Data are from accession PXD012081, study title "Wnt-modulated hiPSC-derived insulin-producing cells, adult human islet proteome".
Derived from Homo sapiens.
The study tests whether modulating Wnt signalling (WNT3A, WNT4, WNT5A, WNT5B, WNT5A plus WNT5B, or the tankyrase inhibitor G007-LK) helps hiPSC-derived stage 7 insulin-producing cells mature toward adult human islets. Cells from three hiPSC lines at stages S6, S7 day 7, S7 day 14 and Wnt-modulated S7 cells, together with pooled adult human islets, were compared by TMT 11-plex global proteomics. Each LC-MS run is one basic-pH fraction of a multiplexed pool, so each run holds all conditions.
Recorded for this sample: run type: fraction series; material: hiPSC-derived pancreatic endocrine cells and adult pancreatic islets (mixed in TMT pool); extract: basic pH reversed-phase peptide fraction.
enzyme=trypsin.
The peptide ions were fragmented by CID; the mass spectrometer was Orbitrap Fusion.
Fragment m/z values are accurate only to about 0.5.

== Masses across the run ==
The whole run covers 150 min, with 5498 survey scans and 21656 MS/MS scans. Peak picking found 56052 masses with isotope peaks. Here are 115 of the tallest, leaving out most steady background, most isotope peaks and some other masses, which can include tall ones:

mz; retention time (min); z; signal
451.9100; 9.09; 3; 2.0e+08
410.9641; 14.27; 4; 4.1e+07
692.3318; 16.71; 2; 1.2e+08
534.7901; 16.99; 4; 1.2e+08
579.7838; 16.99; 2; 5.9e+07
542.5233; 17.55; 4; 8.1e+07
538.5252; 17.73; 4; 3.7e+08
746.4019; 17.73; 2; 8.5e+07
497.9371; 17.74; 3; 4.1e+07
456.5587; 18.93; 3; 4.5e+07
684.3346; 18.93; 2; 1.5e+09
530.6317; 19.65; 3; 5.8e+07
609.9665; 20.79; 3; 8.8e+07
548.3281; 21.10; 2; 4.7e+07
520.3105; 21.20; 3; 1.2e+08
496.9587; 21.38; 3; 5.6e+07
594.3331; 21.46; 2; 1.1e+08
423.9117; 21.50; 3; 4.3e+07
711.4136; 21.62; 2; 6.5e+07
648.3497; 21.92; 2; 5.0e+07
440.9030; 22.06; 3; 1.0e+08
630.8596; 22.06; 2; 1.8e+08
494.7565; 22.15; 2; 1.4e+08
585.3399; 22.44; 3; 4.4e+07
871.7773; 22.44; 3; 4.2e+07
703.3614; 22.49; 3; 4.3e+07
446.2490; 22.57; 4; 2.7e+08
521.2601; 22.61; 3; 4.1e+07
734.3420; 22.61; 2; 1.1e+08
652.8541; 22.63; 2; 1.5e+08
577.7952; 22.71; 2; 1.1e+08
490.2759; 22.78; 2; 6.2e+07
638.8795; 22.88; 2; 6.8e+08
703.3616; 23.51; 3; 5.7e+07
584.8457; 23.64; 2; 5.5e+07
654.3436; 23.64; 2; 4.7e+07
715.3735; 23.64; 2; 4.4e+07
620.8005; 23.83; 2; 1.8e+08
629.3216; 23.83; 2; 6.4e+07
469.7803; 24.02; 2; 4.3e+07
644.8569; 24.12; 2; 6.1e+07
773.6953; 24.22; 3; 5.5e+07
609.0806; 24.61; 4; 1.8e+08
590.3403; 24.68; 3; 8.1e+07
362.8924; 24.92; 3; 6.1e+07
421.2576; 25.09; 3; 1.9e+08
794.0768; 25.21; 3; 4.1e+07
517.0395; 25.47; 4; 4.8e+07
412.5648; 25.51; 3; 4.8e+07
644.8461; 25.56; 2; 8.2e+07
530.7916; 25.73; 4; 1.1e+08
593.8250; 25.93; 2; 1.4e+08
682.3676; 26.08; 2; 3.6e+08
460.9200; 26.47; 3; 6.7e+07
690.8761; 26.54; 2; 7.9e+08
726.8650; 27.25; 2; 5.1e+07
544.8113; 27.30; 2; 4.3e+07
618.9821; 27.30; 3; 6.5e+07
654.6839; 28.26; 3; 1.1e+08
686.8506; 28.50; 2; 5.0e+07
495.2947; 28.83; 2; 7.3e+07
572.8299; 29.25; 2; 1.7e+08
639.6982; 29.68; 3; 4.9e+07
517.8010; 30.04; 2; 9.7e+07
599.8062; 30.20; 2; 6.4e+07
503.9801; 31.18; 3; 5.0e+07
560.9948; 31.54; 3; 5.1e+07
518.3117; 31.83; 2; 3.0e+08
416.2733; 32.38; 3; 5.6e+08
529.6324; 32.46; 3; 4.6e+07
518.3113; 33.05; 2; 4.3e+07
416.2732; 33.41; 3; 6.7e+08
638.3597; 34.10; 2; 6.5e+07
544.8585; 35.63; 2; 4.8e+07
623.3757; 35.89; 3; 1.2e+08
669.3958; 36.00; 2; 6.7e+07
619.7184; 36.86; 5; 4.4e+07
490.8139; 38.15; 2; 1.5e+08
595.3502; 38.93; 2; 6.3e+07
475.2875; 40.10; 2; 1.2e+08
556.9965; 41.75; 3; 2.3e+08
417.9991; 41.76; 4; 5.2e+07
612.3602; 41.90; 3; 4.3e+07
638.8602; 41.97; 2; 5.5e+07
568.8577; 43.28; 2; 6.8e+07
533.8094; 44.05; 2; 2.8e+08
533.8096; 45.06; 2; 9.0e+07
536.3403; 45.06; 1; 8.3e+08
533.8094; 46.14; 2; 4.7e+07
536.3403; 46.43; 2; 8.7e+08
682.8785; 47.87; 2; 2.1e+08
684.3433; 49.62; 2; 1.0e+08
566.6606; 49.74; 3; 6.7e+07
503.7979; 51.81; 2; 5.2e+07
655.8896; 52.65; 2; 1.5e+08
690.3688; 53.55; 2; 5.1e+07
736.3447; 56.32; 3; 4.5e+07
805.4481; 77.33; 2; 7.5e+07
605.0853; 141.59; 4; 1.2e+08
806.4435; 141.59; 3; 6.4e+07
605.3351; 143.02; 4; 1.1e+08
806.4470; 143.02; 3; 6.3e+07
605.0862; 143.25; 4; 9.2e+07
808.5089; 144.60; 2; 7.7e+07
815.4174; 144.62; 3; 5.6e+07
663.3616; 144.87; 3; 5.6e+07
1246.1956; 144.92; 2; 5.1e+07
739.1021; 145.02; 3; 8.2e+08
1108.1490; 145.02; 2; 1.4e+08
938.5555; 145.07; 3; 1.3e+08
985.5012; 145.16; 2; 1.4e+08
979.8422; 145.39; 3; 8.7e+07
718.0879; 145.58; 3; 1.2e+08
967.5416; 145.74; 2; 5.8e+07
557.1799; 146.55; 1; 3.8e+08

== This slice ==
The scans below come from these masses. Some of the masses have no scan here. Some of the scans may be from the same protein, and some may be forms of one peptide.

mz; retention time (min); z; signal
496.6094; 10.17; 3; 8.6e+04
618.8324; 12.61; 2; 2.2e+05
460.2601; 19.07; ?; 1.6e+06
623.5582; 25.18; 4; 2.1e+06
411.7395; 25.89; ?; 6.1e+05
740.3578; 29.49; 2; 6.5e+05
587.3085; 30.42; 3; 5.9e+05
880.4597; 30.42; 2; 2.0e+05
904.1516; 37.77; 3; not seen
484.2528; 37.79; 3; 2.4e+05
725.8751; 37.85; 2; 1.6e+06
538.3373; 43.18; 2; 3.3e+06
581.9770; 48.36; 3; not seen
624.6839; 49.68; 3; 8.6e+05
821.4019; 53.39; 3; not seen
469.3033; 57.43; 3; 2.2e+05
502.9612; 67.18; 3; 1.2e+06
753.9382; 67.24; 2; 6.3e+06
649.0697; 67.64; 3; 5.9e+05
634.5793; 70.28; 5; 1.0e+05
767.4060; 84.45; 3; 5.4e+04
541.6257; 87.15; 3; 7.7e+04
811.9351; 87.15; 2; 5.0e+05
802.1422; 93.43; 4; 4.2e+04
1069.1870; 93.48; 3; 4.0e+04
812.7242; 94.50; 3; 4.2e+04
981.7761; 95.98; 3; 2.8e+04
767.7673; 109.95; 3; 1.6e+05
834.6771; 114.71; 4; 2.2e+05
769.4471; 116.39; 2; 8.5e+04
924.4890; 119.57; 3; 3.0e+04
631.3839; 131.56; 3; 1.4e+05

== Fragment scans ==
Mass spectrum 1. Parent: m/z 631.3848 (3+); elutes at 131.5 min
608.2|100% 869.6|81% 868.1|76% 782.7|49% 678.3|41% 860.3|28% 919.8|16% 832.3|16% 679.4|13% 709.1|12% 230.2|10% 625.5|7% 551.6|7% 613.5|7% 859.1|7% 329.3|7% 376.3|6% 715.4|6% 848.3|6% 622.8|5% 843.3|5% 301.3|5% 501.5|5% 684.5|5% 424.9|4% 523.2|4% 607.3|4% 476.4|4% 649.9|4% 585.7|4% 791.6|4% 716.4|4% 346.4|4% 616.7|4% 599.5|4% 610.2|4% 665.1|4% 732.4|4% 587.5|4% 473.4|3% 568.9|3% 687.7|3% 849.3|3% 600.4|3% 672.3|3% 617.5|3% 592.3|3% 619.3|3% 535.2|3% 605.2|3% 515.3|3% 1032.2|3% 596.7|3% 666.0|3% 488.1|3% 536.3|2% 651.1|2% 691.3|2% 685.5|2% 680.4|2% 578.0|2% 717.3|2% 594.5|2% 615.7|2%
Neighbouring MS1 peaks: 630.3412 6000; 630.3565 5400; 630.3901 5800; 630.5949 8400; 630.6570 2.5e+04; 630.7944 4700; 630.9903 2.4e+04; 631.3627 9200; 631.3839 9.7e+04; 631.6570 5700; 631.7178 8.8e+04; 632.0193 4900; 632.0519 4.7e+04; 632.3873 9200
Candidates:
* [TMT6plex]-VFSDIGAIQSLK[TMT6plex]R	99%
Source protein: NAD(+) hydrolase SARM1 (SARM1, Q6SZW1)
Identified fragments: 301.3 a1; 329.3 b1; 476.4 b2; 608.2 y9(2+); 678.3 b4; 679.4 b4+i; 709.1 y11(2+); 732.4 y4; 782.7 y12(2+)

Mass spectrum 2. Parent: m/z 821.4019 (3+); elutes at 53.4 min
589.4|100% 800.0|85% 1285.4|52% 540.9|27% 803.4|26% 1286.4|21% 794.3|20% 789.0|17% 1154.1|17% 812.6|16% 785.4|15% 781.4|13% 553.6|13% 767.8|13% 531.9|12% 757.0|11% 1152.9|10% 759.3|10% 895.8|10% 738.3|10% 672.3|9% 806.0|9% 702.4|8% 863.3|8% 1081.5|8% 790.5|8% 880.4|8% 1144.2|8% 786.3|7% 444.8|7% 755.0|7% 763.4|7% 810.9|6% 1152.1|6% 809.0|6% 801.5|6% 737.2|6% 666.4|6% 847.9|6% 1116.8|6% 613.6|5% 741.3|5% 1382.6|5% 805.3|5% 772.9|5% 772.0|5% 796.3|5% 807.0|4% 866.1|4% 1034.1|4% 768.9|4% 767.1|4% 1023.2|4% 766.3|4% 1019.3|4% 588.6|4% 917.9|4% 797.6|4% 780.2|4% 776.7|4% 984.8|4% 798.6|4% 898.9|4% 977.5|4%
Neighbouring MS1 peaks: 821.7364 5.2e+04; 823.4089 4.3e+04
Candidates:
* [TMT6plex]-AAGNESFRN[Deamidated]GQYAEASALYGR	40%
Source protein: Mitochondrial import receptor subunit TOM34 (TOMM34, Q15785), if the peptide is right
Identified fragments: 531.9 b8(2+); 589.4 b9(2+); 666.4 y6; 672.3 b5; 737.2 y7; 741.3 b6-H2O; 759.3 b6; 763.4 b12(2+); 863.3 b14(2+); 895.8 y16(2+); 898.9 b15(2+); 1081.5 y20(2+); 1285.4 y12; 1286.4 y12+i

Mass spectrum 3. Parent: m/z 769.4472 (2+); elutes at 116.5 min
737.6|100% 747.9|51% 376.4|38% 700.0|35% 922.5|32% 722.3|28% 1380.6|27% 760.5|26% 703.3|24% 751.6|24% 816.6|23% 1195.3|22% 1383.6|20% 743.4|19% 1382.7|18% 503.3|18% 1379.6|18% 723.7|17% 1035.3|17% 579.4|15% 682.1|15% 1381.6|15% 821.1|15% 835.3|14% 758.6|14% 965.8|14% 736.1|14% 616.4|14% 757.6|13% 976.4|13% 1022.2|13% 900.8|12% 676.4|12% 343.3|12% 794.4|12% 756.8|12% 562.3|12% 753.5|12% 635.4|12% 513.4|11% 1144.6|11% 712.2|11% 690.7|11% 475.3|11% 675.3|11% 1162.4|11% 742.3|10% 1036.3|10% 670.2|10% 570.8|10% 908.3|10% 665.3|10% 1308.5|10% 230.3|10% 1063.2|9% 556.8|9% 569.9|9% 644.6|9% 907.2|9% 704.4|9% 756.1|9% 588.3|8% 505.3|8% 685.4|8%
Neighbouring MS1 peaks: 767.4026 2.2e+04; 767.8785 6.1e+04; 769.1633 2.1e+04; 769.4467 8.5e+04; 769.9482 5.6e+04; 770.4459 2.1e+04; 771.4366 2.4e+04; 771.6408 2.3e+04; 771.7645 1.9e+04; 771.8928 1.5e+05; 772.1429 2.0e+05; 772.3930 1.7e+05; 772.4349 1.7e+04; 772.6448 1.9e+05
Candidates:
* [TMT6plex]-LC[Carbamidomethyl]LSIC[Carbamidomethyl]SVK[TMT6plex]	99%
Source protein: Phosphatidylinositol 4,5-bisphosphate 3-kinase catalytic subunit alpha isoform (PIK3CA, P42336)
Identified fragments: 343.3 b1; 376.4 y1; 475.3 y2; 503.3 b2; 562.3 y3; 588.3 a3; 616.4 b3; 685.4 b4-H2O; 703.3 b4; 704.4 b4+i; 722.3 y4; 760.5 precursor-H2O(2+); 835.3 y5; 922.5 y6; 976.4 b6; 1144.6 b8-H2O; 1162.4 b8

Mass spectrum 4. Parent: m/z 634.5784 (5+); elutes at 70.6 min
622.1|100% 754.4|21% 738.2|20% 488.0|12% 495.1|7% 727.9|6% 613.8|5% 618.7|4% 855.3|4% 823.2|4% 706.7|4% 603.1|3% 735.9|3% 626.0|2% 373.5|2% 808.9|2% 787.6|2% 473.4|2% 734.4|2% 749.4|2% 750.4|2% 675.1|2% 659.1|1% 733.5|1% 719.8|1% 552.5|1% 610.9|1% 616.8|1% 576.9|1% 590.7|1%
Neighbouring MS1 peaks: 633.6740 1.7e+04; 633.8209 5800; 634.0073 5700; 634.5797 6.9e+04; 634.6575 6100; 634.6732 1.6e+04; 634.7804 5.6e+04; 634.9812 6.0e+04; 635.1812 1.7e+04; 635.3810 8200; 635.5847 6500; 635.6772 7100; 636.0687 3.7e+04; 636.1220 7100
Candidates:
* [TMT6plex]-TGK[TMT6plex]PM[Oxidation]INLYTDK[TMT6plex]DTGK[TMT6plex]PK[TMT6plex]	90%
Source protein: TATA-binding protein-associated factor 2N (TAF15, Q92804)
Identified fragments: 738.2 b9-H2O(2+); 855.3 b11(2+)

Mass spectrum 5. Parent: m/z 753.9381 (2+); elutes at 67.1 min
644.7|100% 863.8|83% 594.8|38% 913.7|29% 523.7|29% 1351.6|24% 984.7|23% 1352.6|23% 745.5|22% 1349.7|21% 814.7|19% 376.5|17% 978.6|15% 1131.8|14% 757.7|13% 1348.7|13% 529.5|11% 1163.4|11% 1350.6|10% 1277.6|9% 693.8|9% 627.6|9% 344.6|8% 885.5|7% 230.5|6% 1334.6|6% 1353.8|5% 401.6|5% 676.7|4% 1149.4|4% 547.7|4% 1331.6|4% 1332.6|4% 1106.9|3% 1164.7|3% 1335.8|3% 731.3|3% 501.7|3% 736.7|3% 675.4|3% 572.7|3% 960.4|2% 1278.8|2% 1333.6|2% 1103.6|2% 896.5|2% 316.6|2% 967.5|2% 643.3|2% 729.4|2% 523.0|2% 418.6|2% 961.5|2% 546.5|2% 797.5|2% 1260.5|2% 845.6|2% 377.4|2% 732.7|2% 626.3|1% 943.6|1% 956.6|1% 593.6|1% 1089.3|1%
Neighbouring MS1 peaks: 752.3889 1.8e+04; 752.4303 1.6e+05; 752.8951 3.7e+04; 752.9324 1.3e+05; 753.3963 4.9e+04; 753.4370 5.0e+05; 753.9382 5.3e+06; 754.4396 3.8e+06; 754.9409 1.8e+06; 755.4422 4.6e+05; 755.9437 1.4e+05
Candidates:
* [TMT6plex]-NGQDLGVAFK[TMT6plex]	99%
Source protein: Heterogeneous nuclear ribonucleoprotein U (HNRNPU, Q00839)
Identified fragments: 316.6 a1; 344.6 b1; 376.5 y1; 377.4 y1+i; 401.6 b2; 501.7 a3; 523.7 y2; 529.5 b3; 594.8 y3; 627.6 b4-NH3; 644.7 b4; 676.7 y4-NH3; 693.8 y4; 757.7 b5; 814.7 b6; 863.8 y6; 913.7 b7; 978.6 y7; 984.7 b8; 1106.9 y8; 1131.8 b9

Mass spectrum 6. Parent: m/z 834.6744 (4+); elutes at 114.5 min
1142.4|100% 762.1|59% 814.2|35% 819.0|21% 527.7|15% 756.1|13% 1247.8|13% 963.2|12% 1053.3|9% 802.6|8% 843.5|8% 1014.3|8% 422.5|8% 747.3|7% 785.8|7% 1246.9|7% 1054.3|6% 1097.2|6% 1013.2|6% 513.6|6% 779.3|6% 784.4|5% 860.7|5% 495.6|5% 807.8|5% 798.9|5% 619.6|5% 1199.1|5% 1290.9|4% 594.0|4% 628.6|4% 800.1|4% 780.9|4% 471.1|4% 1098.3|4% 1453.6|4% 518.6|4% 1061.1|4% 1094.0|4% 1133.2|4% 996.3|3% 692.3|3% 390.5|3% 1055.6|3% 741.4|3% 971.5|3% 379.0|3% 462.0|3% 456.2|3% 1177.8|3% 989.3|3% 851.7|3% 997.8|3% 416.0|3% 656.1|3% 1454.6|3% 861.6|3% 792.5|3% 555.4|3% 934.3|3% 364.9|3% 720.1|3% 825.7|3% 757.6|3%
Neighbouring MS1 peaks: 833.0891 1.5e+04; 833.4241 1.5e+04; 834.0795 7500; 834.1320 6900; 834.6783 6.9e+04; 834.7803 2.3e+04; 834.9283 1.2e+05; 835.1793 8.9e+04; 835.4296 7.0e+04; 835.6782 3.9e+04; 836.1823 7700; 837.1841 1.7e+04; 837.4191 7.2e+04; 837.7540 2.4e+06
Candidates:
* [TMT6plex]-EM[Oxidation]LHSPLPC[Carbamidomethyl]TGGK[TMT6plex]PSGDTPDVFISYR	99%
Source protein: NAD(+) hydrolase SARM1 (SARM1, Q6SZW1)
Identified fragments: 527.7 b7(2+); 756.1 b4; 762.1 y19(3+); 784.4 y6; 934.3 y15(2+); 963.2 y16(2+); 996.3 y8; 1013.2 y17(2+); 1053.3 b7; 1054.3 b7+i; 1097.2 y9; 1098.3 y9+i; 1142.4 y19(2+); 1246.9 y21(2+); 1453.6 y13; 1454.6 y13+i

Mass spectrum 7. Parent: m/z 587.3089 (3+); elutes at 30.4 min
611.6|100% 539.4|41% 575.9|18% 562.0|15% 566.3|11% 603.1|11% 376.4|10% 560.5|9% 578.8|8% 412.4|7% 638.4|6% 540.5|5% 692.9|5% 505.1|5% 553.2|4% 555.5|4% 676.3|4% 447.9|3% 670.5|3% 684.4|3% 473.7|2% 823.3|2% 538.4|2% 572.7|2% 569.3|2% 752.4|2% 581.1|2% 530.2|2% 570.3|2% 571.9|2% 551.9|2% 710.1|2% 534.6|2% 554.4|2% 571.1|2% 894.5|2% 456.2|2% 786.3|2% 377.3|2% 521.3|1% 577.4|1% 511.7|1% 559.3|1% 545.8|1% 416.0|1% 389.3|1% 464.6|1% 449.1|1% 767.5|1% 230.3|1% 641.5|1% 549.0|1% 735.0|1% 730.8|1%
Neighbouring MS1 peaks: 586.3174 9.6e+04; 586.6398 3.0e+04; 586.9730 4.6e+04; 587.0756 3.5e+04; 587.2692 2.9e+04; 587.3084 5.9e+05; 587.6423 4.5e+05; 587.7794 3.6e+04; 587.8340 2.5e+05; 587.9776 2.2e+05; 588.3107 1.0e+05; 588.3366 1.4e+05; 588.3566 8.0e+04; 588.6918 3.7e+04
Candidates:
* [TMT6plex]-EAM[Oxidation]VM[Oxidation]ANNVYK[TMT6plex]	99%
Source protein: Anaphase-promoting complex subunit 7 (ANAPC7, Q9UJX3)
Identified fragments: 376.4 y1; 377.3 y1+i; 447.9 b6(2+); 539.4 y2; 540.5 y2+i; 562.0 b8(2+); 611.6 b9(2+); 638.4 y3; 676.3 b4; 752.4 y4; 823.3 b5

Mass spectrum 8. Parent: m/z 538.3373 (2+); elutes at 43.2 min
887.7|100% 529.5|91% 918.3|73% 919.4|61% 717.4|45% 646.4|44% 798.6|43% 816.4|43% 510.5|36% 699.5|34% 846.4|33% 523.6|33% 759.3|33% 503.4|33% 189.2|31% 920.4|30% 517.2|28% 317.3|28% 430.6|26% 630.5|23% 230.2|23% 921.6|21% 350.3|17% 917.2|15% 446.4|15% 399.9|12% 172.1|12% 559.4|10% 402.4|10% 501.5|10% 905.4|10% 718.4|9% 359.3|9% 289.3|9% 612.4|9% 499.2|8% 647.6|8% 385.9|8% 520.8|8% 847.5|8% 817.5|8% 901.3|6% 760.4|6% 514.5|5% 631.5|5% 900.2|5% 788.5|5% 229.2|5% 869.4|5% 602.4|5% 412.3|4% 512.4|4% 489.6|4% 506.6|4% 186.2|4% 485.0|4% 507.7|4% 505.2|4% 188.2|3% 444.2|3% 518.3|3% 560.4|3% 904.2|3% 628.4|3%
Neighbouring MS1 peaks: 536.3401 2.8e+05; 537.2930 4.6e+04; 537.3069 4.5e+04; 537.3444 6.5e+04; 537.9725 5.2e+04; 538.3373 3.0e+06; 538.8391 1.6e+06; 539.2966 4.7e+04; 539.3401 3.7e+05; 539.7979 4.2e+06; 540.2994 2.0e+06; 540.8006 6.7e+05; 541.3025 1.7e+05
Candidates:
* [TMT6plex]-SLSLLASR	70%
Source protein: Uncharacterized protein KIAA0825 (KIAA0825, Q8IV33), if the peptide is right
Identified fragments: 289.3 a1; 317.3 b1; 402.4 a2; 412.3 b2-H2O; 446.4 y4; 489.6 a3; 499.2 b3-H2O; 517.2 b3; 518.3 b3+i; 529.5 precursor-H2O(2+); 559.4 y5; 560.4 y5+i; 602.4 a4; 612.4 b4-H2O; 628.4 y6-H2O; 630.5 b4; 631.5 b4+i; 646.4 y6; 647.6 y6+i; 759.3 y7; 760.4 y7+i

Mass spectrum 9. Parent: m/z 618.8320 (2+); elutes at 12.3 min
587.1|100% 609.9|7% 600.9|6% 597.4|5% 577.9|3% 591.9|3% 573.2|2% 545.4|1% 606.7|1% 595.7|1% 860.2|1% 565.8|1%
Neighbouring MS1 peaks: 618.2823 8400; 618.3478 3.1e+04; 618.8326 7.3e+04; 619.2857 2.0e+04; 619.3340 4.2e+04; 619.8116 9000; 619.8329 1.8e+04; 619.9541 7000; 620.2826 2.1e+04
Candidates:
* [TMT6plex]-M[Oxidation]LASQASAGR	60%
Source protein: Integrator complex subunit 1 (INTS1, Q8N201), if the peptide is right
Identified fragments: 609.9 precursor-H2O(2+)

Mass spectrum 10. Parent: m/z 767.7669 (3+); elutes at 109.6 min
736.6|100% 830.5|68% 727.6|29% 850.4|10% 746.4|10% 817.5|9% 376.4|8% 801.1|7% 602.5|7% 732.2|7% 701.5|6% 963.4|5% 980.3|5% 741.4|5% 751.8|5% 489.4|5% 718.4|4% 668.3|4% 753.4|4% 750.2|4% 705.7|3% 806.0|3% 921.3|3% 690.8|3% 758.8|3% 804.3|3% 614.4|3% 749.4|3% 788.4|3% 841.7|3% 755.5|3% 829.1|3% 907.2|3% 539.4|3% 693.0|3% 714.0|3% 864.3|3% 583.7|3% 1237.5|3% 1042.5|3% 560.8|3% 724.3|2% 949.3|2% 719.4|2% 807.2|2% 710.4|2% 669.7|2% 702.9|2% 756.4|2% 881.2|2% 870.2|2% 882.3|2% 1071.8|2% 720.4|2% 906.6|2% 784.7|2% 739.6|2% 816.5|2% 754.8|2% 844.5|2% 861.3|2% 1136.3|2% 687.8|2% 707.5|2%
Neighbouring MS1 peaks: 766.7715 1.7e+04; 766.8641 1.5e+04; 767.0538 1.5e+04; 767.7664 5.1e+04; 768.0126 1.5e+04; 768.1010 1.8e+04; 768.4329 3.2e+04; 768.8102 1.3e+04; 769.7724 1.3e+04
Candidates:
* [TMT6plex]-LGVDTDPHTNTGYVIIK[TMT6plex]	99%
Source protein: Cadherin-17 (CDH17, Q12864)
Identified fragments: 376.4 y1; 489.4 y2; 602.5 y3; 614.4 b4; 701.5 y4; 727.6 y11-H2O(2+); 736.6 y11(2+); 801.1 b13(2+); 830.5 b6; 850.4 b14(2+); 980.3 y16(2+)

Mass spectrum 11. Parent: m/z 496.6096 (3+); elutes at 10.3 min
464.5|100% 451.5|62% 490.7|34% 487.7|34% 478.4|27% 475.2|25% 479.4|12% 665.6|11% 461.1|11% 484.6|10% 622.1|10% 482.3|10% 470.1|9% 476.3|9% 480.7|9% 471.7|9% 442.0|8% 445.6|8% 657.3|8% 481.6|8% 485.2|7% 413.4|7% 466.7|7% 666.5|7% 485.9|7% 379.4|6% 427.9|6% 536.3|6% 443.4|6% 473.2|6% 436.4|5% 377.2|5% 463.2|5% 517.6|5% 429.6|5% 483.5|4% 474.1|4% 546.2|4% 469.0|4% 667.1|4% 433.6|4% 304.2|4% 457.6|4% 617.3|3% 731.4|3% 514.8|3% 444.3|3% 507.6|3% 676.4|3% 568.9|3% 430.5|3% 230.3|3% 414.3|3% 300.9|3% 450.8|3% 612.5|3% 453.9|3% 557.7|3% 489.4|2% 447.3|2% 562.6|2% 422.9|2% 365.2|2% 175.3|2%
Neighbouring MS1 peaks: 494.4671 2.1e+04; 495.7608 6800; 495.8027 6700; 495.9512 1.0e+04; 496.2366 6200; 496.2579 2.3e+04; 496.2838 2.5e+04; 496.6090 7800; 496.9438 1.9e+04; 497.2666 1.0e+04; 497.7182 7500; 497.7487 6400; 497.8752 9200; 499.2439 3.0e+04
Candidates:
* [TMT6plex]-LREENAATQAR	99%
Source protein: Spindle and centriole-associated protein 1 (SPICE1, Q8N0Z3)
Identified fragments: 175.3 y1; 471.7 b6(2+); 475.2 y4; 476.3 y4+i; 482.3 b2-NH3; 490.7 precursor-H2O(3+); 617.3 y6; 622.1 b9(2+); 731.4 y7

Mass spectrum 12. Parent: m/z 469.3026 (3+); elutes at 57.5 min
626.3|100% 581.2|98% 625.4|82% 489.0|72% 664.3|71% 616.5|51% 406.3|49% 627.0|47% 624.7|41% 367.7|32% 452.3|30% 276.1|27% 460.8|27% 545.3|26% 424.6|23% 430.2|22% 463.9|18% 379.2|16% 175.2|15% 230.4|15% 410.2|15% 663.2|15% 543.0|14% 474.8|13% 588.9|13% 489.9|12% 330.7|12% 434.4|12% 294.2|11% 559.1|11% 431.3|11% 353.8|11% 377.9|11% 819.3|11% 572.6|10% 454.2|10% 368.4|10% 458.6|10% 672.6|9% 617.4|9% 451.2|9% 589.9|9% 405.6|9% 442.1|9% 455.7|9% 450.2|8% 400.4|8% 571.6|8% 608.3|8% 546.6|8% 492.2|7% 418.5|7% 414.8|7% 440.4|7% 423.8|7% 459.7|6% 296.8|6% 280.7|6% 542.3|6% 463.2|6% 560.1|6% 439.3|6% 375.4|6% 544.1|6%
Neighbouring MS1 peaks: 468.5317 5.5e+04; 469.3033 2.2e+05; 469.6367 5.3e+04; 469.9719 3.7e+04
Candidates:
* [TMT6plex]-K[TMT6plex]FIEIAAR	99%
Source protein: Heterogeneous nuclear ribonucleoprotein U (HNRNPU, Q00839)
Identified fragments: 175.2 y1; 294.2 b1(2+); 367.7 b2(2+); 410.2 y7(2+); 424.6 b3(2+); 430.2 y4; 489.0 b4(2+); 542.3 y5-NH3; 545.3 b5(2+); 581.2 b6(2+); 616.5 b7(2+); 672.6 y6

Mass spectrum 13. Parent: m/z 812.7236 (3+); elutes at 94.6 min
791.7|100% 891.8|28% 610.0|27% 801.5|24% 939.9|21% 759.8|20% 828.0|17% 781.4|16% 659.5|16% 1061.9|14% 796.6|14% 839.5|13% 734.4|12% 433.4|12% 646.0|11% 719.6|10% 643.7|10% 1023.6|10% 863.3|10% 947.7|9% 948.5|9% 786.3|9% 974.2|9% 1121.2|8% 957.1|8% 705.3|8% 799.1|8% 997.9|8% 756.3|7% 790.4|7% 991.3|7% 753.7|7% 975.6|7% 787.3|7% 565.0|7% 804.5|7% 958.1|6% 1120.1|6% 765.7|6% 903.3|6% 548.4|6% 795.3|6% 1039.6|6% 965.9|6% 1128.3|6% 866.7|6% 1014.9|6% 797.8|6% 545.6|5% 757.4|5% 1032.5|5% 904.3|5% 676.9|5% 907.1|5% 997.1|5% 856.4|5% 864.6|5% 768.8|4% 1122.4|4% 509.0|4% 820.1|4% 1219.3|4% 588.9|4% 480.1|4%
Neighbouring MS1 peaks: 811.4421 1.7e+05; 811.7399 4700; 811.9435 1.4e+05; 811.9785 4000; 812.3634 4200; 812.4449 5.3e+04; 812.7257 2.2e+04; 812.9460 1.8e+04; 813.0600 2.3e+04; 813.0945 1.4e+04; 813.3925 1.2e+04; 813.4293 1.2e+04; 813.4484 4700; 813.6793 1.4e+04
Candidates:
* [TMT6plex]-EHFIFWQVYHDSEEGQR	99%
Source protein: UBX domain-containing protein 7 (UBXN7, O94888)
Identified fragments: 705.3 y6; 756.3 b4

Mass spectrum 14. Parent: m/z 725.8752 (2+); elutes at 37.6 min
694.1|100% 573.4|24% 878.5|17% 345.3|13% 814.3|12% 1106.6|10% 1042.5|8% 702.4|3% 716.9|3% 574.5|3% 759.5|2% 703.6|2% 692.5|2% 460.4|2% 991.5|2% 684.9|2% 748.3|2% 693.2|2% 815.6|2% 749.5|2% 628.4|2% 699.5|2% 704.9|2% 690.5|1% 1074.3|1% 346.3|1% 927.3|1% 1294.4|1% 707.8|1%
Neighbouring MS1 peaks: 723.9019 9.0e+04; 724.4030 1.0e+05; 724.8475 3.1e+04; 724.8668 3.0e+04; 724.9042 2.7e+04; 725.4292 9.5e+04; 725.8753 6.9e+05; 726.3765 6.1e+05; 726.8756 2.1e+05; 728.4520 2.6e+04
Candidates:
* [TMT6plex]-DAM[Oxidation]ITVDDGIR	90%
Source protein: Epidermal growth factor receptor kinase substrate 8 (EPS8, Q12929)
Identified fragments: 345.3 y3 or b1; 460.4 y4; 716.9 precursor-H2O(2+); 759.5 b5-H2O; 1106.6 y10 or b8

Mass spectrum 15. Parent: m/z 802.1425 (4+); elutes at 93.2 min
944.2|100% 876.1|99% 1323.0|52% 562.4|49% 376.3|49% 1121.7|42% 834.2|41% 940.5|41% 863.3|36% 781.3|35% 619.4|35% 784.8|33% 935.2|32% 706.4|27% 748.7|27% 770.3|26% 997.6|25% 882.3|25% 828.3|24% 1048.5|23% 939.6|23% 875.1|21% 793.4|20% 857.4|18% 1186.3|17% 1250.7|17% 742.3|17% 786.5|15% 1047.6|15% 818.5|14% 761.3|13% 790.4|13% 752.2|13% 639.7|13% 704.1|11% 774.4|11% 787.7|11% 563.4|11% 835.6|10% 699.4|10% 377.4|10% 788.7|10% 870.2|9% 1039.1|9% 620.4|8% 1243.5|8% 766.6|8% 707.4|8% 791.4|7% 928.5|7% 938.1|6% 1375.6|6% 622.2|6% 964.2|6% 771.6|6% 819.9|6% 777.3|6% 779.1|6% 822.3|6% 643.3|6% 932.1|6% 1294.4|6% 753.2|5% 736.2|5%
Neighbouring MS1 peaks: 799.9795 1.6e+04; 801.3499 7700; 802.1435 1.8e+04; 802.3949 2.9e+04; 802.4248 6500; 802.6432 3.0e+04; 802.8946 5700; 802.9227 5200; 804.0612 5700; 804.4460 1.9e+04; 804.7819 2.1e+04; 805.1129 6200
Candidates:
* [TMT6plex]-DIANYNK[TMT6plex]EDDIEDTM[Oxidation]EESGWK[TMT6plex]	99%
Source protein: Transmembrane 9 superfamily member 4 (TM9SF4, Q92544)
Identified fragments: 376.3 y1; 377.4 y1+i; 562.4 y2; 563.4 y2+i; 619.4 y3; 620.4 y3+i; 639.7 b7(2+); 643.3 b4; 704.1 b8(2+); 706.4 y4; 707.4 y4+i; 761.3 b9(2+); 835.6 y5; 997.6 b13(2+); 1039.1 b14-H2O(2+); 1048.5 b14(2+); 1121.7 b15(2+); 1186.3 b16(2+); 1250.7 b17(2+); 1294.4 b18(2+); 1323.0 b19(2+)

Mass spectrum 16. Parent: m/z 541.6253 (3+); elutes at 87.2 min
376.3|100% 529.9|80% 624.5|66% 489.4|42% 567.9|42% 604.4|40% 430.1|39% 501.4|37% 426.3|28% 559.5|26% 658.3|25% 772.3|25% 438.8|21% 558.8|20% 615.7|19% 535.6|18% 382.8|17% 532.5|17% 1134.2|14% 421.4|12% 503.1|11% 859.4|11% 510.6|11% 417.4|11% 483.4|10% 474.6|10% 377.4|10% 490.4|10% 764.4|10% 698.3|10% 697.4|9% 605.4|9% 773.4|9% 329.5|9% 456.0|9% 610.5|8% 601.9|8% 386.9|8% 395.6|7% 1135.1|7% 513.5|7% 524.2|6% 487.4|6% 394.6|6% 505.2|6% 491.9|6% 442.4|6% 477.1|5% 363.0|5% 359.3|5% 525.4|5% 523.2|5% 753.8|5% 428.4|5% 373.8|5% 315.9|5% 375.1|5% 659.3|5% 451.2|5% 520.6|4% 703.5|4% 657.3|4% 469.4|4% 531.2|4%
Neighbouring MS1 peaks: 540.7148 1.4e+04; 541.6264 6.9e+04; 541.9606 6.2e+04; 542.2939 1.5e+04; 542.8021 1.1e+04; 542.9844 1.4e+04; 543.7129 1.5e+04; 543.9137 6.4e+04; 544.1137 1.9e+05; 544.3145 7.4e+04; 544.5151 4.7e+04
Candidates:
* [TMT6plex]-EWLNSC[Carbamidomethyl]DLK[TMT6plex]	99%
Source protein: FACT complex subunit SPT16 (SUPT16H, Q9Y5B9)
Identified fragments: 376.3 y1; 377.4 y1+i; 382.8 y4(2+); 386.9 b4(2+); 417.4 y5-H2O(2+); 421.4 b5-H2O(2+); 426.3 y5(2+); 430.1 b5(2+); 483.4 y6(2+); 489.4 y2; 490.4 y2+i; 501.4 b6-H2O(2+); 510.6 b6(2+); 535.6 precursor-H2O(3+); 558.8 b7-H2O(2+); 567.9 b7(2+); 604.4 y3; 605.4 y3+i; 624.5 b8(2+); 658.3 b3; 659.3 b3+i; 764.4 y4; 772.3 b4; 773.4 b4+i; 859.4 b5

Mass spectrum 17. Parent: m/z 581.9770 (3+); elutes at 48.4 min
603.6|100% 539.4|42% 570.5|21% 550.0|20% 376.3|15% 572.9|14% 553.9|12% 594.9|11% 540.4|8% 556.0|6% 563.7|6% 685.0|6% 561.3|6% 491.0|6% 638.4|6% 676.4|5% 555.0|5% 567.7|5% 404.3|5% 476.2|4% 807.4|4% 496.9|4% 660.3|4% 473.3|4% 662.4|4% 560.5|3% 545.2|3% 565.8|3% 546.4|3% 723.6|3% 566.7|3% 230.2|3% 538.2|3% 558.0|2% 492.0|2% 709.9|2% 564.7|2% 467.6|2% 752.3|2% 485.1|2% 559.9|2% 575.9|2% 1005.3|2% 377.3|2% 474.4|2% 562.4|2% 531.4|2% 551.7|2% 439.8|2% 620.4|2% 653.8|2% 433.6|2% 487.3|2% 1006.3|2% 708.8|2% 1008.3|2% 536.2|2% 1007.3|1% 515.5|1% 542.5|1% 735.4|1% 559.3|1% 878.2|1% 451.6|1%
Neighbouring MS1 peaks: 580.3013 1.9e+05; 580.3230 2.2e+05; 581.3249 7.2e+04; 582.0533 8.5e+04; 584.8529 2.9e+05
Compared with scan 7, this peptide measures about 16.00 Da lighter. The peaks in common include that scan's y1, y2 and y3. Shifted by that mass, divided by the ion's charge: scan 7's b5 to 807.4, b8(2+) to 553.9, b9(2+) to 603.6.
Candidates:
* [TMT6plex]-EAMVM[Oxidation]ANNVYK[TMT6plex]	90%
* [TMT6plex]-EAM[Oxidation]VMANNVYK[TMT6plex]	10%
Source protein: Anaphase-promoting complex subunit 7 (ANAPC7, Q9UJX3)
Identified fragments (best match): 376.3 y1; 377.3 y1+i; 404.3 b5(2+); 496.9 b7(2+); 539.4 y2; 540.4 y2+i; 553.9 b8(2+); 561.3 b3; 562.4 b3+i; 603.6 b9(2+); 638.4 y3; 807.4 b5

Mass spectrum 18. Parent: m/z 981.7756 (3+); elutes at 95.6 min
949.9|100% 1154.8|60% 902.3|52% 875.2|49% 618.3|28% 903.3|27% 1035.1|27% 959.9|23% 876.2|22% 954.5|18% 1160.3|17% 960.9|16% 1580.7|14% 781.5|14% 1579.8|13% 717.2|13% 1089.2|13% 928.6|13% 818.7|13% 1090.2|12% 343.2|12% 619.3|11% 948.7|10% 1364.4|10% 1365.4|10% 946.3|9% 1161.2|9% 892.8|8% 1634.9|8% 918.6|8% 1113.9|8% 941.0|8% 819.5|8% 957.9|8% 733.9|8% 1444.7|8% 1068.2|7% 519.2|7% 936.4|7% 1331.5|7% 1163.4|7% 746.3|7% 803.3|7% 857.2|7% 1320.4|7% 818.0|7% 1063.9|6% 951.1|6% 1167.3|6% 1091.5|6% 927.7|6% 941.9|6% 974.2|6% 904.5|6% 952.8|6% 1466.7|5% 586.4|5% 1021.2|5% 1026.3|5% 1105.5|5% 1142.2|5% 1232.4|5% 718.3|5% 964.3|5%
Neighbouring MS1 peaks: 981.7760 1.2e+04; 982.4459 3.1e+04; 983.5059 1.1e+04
Candidates:
* [TMT6plex]-QDLC[Carbamidomethyl]GVSTC[Carbamidomethyl]DTLGM[Oxidation]ADVGTVC[Carbamidomethyl]DPAR	99%
Source protein: A disintegrin and metalloproteinase with thrombospondin motifs 4 (ADAMTS4, O75173)
Identified fragments: 343.2 y3; 586.4 b3; 618.3 y5; 619.3 y5+i; 717.2 y6; 718.3 y6+i; 746.3 b4; 803.3 b5; 818.0 y7; 818.7 b13(2+); 857.2 y8-H2O; 875.2 y8; 876.2 y8+i; 892.8 b14(2+); 902.3 b6; 903.3 b6+i; 974.2 y9; 1021.2 y19(2+); 1035.1 b17(2+); 1089.2 y10; 1113.9 b19(2+); 1154.8 b20-H2O(2+); 1160.3 y11; 1161.2 y11+i; 1163.4 b20(2+); 1232.4 b9-H2O; 1364.4 y13; 1466.7 b11; 1579.8 b12; 1580.7 b12+i

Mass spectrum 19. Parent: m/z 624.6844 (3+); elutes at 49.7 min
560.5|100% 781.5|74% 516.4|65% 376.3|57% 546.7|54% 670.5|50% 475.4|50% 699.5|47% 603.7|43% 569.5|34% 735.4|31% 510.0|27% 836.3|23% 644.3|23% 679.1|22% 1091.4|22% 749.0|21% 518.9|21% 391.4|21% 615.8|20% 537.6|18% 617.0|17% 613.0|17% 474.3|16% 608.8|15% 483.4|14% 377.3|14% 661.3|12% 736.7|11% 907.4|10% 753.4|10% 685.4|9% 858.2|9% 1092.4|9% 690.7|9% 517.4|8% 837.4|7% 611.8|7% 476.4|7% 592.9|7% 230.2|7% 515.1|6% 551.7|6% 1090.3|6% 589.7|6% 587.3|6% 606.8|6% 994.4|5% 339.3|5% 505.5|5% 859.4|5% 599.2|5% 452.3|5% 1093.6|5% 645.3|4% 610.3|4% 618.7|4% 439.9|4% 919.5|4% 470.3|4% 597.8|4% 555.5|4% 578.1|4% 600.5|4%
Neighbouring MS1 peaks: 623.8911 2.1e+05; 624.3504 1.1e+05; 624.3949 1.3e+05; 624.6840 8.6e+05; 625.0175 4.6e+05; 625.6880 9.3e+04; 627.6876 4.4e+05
Candidates:
* [TMT6plex]-NGDQHPSATLFVK[TMT6plex]	99%
Source protein: 1-phosphatidylinositol 4,5-bisphosphate phosphodiesterase delta-1 (PLCD1, P51178)
Identified fragments: 376.3 y1; 377.3 y1+i; 391.4 b5(2+); 439.9 b6(2+); 474.3 b7-H2O(2+); 475.4 y2; 476.4 y2+i; 483.4 b7(2+); 510.0 b8-H2O(2+); 516.4 b3; 517.4 b3+i; 518.9 b8(2+); 546.7 y8(2+); 560.5 b9-H2O(2+); 569.5 b9(2+); 644.3 b4; 645.3 b4+i; 679.1 y10(2+); 699.5 b11(2+); 735.4 y4; 736.7 y11(2+); 749.0 b12(2+); 753.4 a5; 781.5 b5; 836.3 y5; 837.4 y5+i; 907.4 y6

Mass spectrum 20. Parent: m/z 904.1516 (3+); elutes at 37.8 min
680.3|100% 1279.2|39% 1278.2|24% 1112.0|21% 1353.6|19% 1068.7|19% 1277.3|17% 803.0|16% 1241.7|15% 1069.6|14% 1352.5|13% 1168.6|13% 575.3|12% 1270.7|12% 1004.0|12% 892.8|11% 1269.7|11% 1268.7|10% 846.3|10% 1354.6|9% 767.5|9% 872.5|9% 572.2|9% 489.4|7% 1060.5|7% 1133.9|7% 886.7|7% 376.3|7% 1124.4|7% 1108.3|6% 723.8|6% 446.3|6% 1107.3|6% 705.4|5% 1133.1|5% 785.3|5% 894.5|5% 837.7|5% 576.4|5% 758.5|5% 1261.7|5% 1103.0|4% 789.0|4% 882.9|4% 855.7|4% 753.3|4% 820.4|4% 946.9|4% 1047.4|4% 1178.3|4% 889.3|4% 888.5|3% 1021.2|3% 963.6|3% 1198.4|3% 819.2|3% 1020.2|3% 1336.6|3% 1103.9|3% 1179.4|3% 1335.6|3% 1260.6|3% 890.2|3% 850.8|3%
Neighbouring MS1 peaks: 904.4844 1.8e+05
Candidates:
* [TMT6plex]-SEEPLK[TMT6plex]TDSSASNSNSELK[TMT6plex]	99%
Source protein: Lysine-specific demethylase 3B (KDM3B, Q7LBC6)
Identified fragments: 376.3 y1; 446.3 b2; 489.4 y2; 572.2 b6(2+); 575.3 b3; 576.4 b3+i; 680.3 b8(2+) or y15(3+); 705.4 y4; 846.3 b12(2+); 888.5 y6-H2O; 963.6 y14(2+); 1004.0 b15(2+); 1020.2 y15(2+); 1068.7 y16(2+); 1112.0 b17(2+); 1133.1 y17(2+); 1352.5 y11

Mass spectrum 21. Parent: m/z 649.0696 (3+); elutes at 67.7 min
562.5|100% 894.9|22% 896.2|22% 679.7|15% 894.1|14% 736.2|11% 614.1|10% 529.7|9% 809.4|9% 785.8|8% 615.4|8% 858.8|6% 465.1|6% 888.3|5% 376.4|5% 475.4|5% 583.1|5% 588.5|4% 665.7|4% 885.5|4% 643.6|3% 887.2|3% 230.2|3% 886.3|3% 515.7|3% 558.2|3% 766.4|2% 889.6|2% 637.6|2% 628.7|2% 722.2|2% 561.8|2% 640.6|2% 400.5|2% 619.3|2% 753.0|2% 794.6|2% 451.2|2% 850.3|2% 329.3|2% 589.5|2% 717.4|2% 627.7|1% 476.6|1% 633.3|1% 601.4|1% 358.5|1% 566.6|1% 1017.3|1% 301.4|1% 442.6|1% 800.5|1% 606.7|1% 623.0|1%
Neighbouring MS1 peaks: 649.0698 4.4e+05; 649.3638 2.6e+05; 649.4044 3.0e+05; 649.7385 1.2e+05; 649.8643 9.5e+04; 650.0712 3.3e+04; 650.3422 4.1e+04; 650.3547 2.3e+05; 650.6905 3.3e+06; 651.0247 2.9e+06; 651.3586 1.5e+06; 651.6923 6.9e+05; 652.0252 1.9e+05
Candidates:
* [TMT6plex]-VLK[TMT6plex]EEGNELVK[TMT6plex]	99%
Source protein: Mitochondrial import receptor subunit TOM34 (TOMM34, Q15785)
Identified fragments: 376.4 y1; 465.1 b4(2+); 475.4 y2; 476.6 y2+i; 529.7 b5(2+); 558.2 b6(2+); 588.5 y3; 589.5 y3+i; 679.7 b8(2+); 736.2 b9(2+); 785.8 b10(2+); 809.4 y10(2+)

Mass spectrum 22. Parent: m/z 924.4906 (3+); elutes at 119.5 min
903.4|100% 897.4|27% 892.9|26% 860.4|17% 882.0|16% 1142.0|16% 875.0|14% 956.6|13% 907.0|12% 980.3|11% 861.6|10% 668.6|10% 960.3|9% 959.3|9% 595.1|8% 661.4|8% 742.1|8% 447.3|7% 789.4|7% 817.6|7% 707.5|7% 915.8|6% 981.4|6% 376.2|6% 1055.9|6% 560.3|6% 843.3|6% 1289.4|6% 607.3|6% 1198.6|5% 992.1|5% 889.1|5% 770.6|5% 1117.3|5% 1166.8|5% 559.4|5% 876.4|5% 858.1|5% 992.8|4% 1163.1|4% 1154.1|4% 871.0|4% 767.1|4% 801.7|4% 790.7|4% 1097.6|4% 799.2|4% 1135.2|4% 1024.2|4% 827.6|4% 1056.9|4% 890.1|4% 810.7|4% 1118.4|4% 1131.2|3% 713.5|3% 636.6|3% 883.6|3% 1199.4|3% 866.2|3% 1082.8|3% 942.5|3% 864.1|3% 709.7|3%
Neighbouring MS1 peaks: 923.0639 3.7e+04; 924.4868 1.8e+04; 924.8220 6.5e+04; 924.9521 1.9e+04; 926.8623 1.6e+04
Candidates:
* [TMT6plex]-YTLPLYHAM[Oxidation]M[Oxidation]GGSEVAQTLAK[TMT6plex]	99%
Source protein: Aminopeptidase B (RNPEP, Q9H4A4)
Identified fragments: 376.2 y1; 447.3 y2; 560.3 y3; 607.3 b3; 661.4 y4; 668.6 b9(2+); 742.1 b10(2+); 789.4 y5; 817.6 b5; 860.4 y6; 907.0 b14(2+); 956.6 b15(2+); 959.3 y7; 980.3 b6; 981.4 b6+i; 992.1 b16(2+); 1163.1 b19(2+); 1198.6 b20(2+)

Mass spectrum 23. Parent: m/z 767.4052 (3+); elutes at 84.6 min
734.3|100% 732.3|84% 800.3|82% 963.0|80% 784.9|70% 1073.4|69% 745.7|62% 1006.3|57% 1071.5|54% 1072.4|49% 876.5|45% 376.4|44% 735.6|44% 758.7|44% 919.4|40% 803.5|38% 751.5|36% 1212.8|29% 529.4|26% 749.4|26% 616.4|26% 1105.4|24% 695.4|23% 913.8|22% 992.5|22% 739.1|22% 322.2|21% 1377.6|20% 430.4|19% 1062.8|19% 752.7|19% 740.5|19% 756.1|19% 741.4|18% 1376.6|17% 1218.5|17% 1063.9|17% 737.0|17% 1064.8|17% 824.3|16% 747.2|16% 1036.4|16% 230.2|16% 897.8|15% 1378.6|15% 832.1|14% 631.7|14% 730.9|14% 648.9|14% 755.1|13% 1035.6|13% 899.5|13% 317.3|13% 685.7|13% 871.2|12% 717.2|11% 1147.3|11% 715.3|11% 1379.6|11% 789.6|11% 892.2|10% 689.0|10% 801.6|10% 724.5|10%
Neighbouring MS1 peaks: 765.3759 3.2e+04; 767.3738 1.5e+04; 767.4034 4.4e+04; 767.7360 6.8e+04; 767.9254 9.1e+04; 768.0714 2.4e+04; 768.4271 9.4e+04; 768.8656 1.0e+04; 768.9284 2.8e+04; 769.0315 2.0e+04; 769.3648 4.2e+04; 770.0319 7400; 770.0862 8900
Candidates:
* [TMT6plex]-SWNDC[Carbamidomethyl]LNK[TMT6plex]EGFDK[TMT6plex]	99%
Source protein: FACT complex subunit SPT16 (SUPT16H, Q9Y5B9)
Identified fragments: 317.3 b1; 376.4 y1; 648.9 y7(2+); 695.4 y4; 715.3 b4-NH3; 732.3 b4; 739.1 b8(2+); 784.9 y9(2+); 803.5 b9(2+); 824.3 y5; 832.1 b10(2+); 892.2 b5; 899.5 y11(2+); 963.0 b12(2+); 992.5 y12(2+)

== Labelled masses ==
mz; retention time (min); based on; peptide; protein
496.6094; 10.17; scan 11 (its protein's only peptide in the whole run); [TMT6plex]-LREENAATQAR; SPICE1 (rests on one peptide)
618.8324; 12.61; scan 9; [TMT6plex]-M[Oxidation]LASQASAGR (uncertain); INTS1, if the peptide is right
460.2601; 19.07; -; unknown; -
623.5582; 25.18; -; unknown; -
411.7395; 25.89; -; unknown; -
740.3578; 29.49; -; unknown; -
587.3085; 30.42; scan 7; [TMT6plex]-EAM[Oxidation]VM[Oxidation]ANNVYK[TMT6plex]; ANAPC7
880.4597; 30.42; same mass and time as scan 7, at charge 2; [TMT6plex]-EAM[Oxidation]VM[Oxidation]ANNVYK[TMT6plex]; ANAPC7
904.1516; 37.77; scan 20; [TMT6plex]-SEEPLK[TMT6plex]TDSSASNSNSELK[TMT6plex]; KDM3B
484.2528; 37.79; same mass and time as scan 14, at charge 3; [TMT6plex]-DAM[Oxidation]ITVDDGIR; EPS8
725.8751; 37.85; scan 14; [TMT6plex]-DAM[Oxidation]ITVDDGIR; EPS8
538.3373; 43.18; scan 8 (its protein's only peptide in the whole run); [TMT6plex]-SLSLLASR (uncertain); KIAA0825, if the peptide is right (rests on one peptide)
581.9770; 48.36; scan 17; [TMT6plex]-EAMVM[Oxidation]ANNVYK[TMT6plex] (site uncertain); ANAPC7
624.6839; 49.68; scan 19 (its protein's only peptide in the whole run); [TMT6plex]-NGDQHPSATLFVK[TMT6plex]; PLCD1 (rests on one peptide)
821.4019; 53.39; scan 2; [TMT6plex]-AAGNESFRN[Deamidated]GQYAEASALYGR (only a guess); TOMM34, if the peptide is right
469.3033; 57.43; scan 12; [TMT6plex]-K[TMT6plex]FIEIAAR; HNRNPU
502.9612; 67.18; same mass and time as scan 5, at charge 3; [TMT6plex]-NGQDLGVAFK[TMT6plex]; HNRNPU
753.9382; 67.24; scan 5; [TMT6plex]-NGQDLGVAFK[TMT6plex]; HNRNPU
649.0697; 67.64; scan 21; [TMT6plex]-VLK[TMT6plex]EEGNELVK[TMT6plex]; TOMM34
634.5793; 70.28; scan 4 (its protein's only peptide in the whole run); [TMT6plex]-TGK[TMT6plex]PM[Oxidation]INLYTDK[TMT6plex]DTGK[TMT6plex]PK[TMT6plex]; TAF15 (rests on one peptide)
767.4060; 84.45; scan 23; [TMT6plex]-SWNDC[Carbamidomethyl]LNK[TMT6plex]EGFDK[TMT6plex]; SUPT16H
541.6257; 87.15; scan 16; [TMT6plex]-EWLNSC[Carbamidomethyl]DLK[TMT6plex]; SUPT16H
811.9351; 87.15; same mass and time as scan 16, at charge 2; [TMT6plex]-EWLNSC[Carbamidomethyl]DLK[TMT6plex]; SUPT16H
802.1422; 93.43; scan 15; [TMT6plex]-DIANYNK[TMT6plex]EDDIEDTM[Oxidation]EESGWK[TMT6plex]; TM9SF4
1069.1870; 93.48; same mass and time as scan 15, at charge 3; [TMT6plex]-DIANYNK[TMT6plex]EDDIEDTM[Oxidation]EESGWK[TMT6plex]; TM9SF4
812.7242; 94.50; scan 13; [TMT6plex]-EHFIFWQVYHDSEEGQR; UBXN7
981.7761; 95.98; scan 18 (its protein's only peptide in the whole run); [TMT6plex]-QDLC[Carbamidomethyl]GVSTC[Carbamidomethyl]DTLGM[Oxidation]ADVGTVC[Carbamidomethyl]DPAR; ADAMTS4 (rests on one peptide)
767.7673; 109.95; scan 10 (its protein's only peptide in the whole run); [TMT6plex]-LGVDTDPHTNTGYVIIK[TMT6plex]; CDH17 (rests on one peptide)
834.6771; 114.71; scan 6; [TMT6plex]-EM[Oxidation]LHSPLPC[Carbamidomethyl]TGGK[TMT6plex]PSGDTPDVFISYR; SARM1
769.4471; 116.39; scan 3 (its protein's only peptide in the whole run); [TMT6plex]-LC[Carbamidomethyl]LSIC[Carbamidomethyl]SVK[TMT6plex]; PIK3CA (rests on one peptide)
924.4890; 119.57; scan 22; [TMT6plex]-YTLPLYHAM[Oxidation]M[Oxidation]GGSEVAQTLAK[TMT6plex]; RNPEP
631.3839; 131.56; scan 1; [TMT6plex]-VFSDIGAIQSLK[TMT6plex]R; SARM1

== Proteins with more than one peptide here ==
- Scans 1 and 6: 2 peptides of NAD(+) hydrolase SARM1 (SARM1, Q6SZW1). These scans cover residues 364-376 and 544-569 of its 724 residues.
- Scans 5 and 12: 2 peptides of Heterogeneous nuclear ribonucleoprotein U (HNRNPU, Q00839). These scans cover residues 424-433 and 565-572 of its 825 residues.
- Scans 16 and 23: 2 peptides of FACT complex subunit SPT16 (SUPT16H, Q9Y5B9). These scans cover residues 149-161 and 884-892 of its 1047 residues.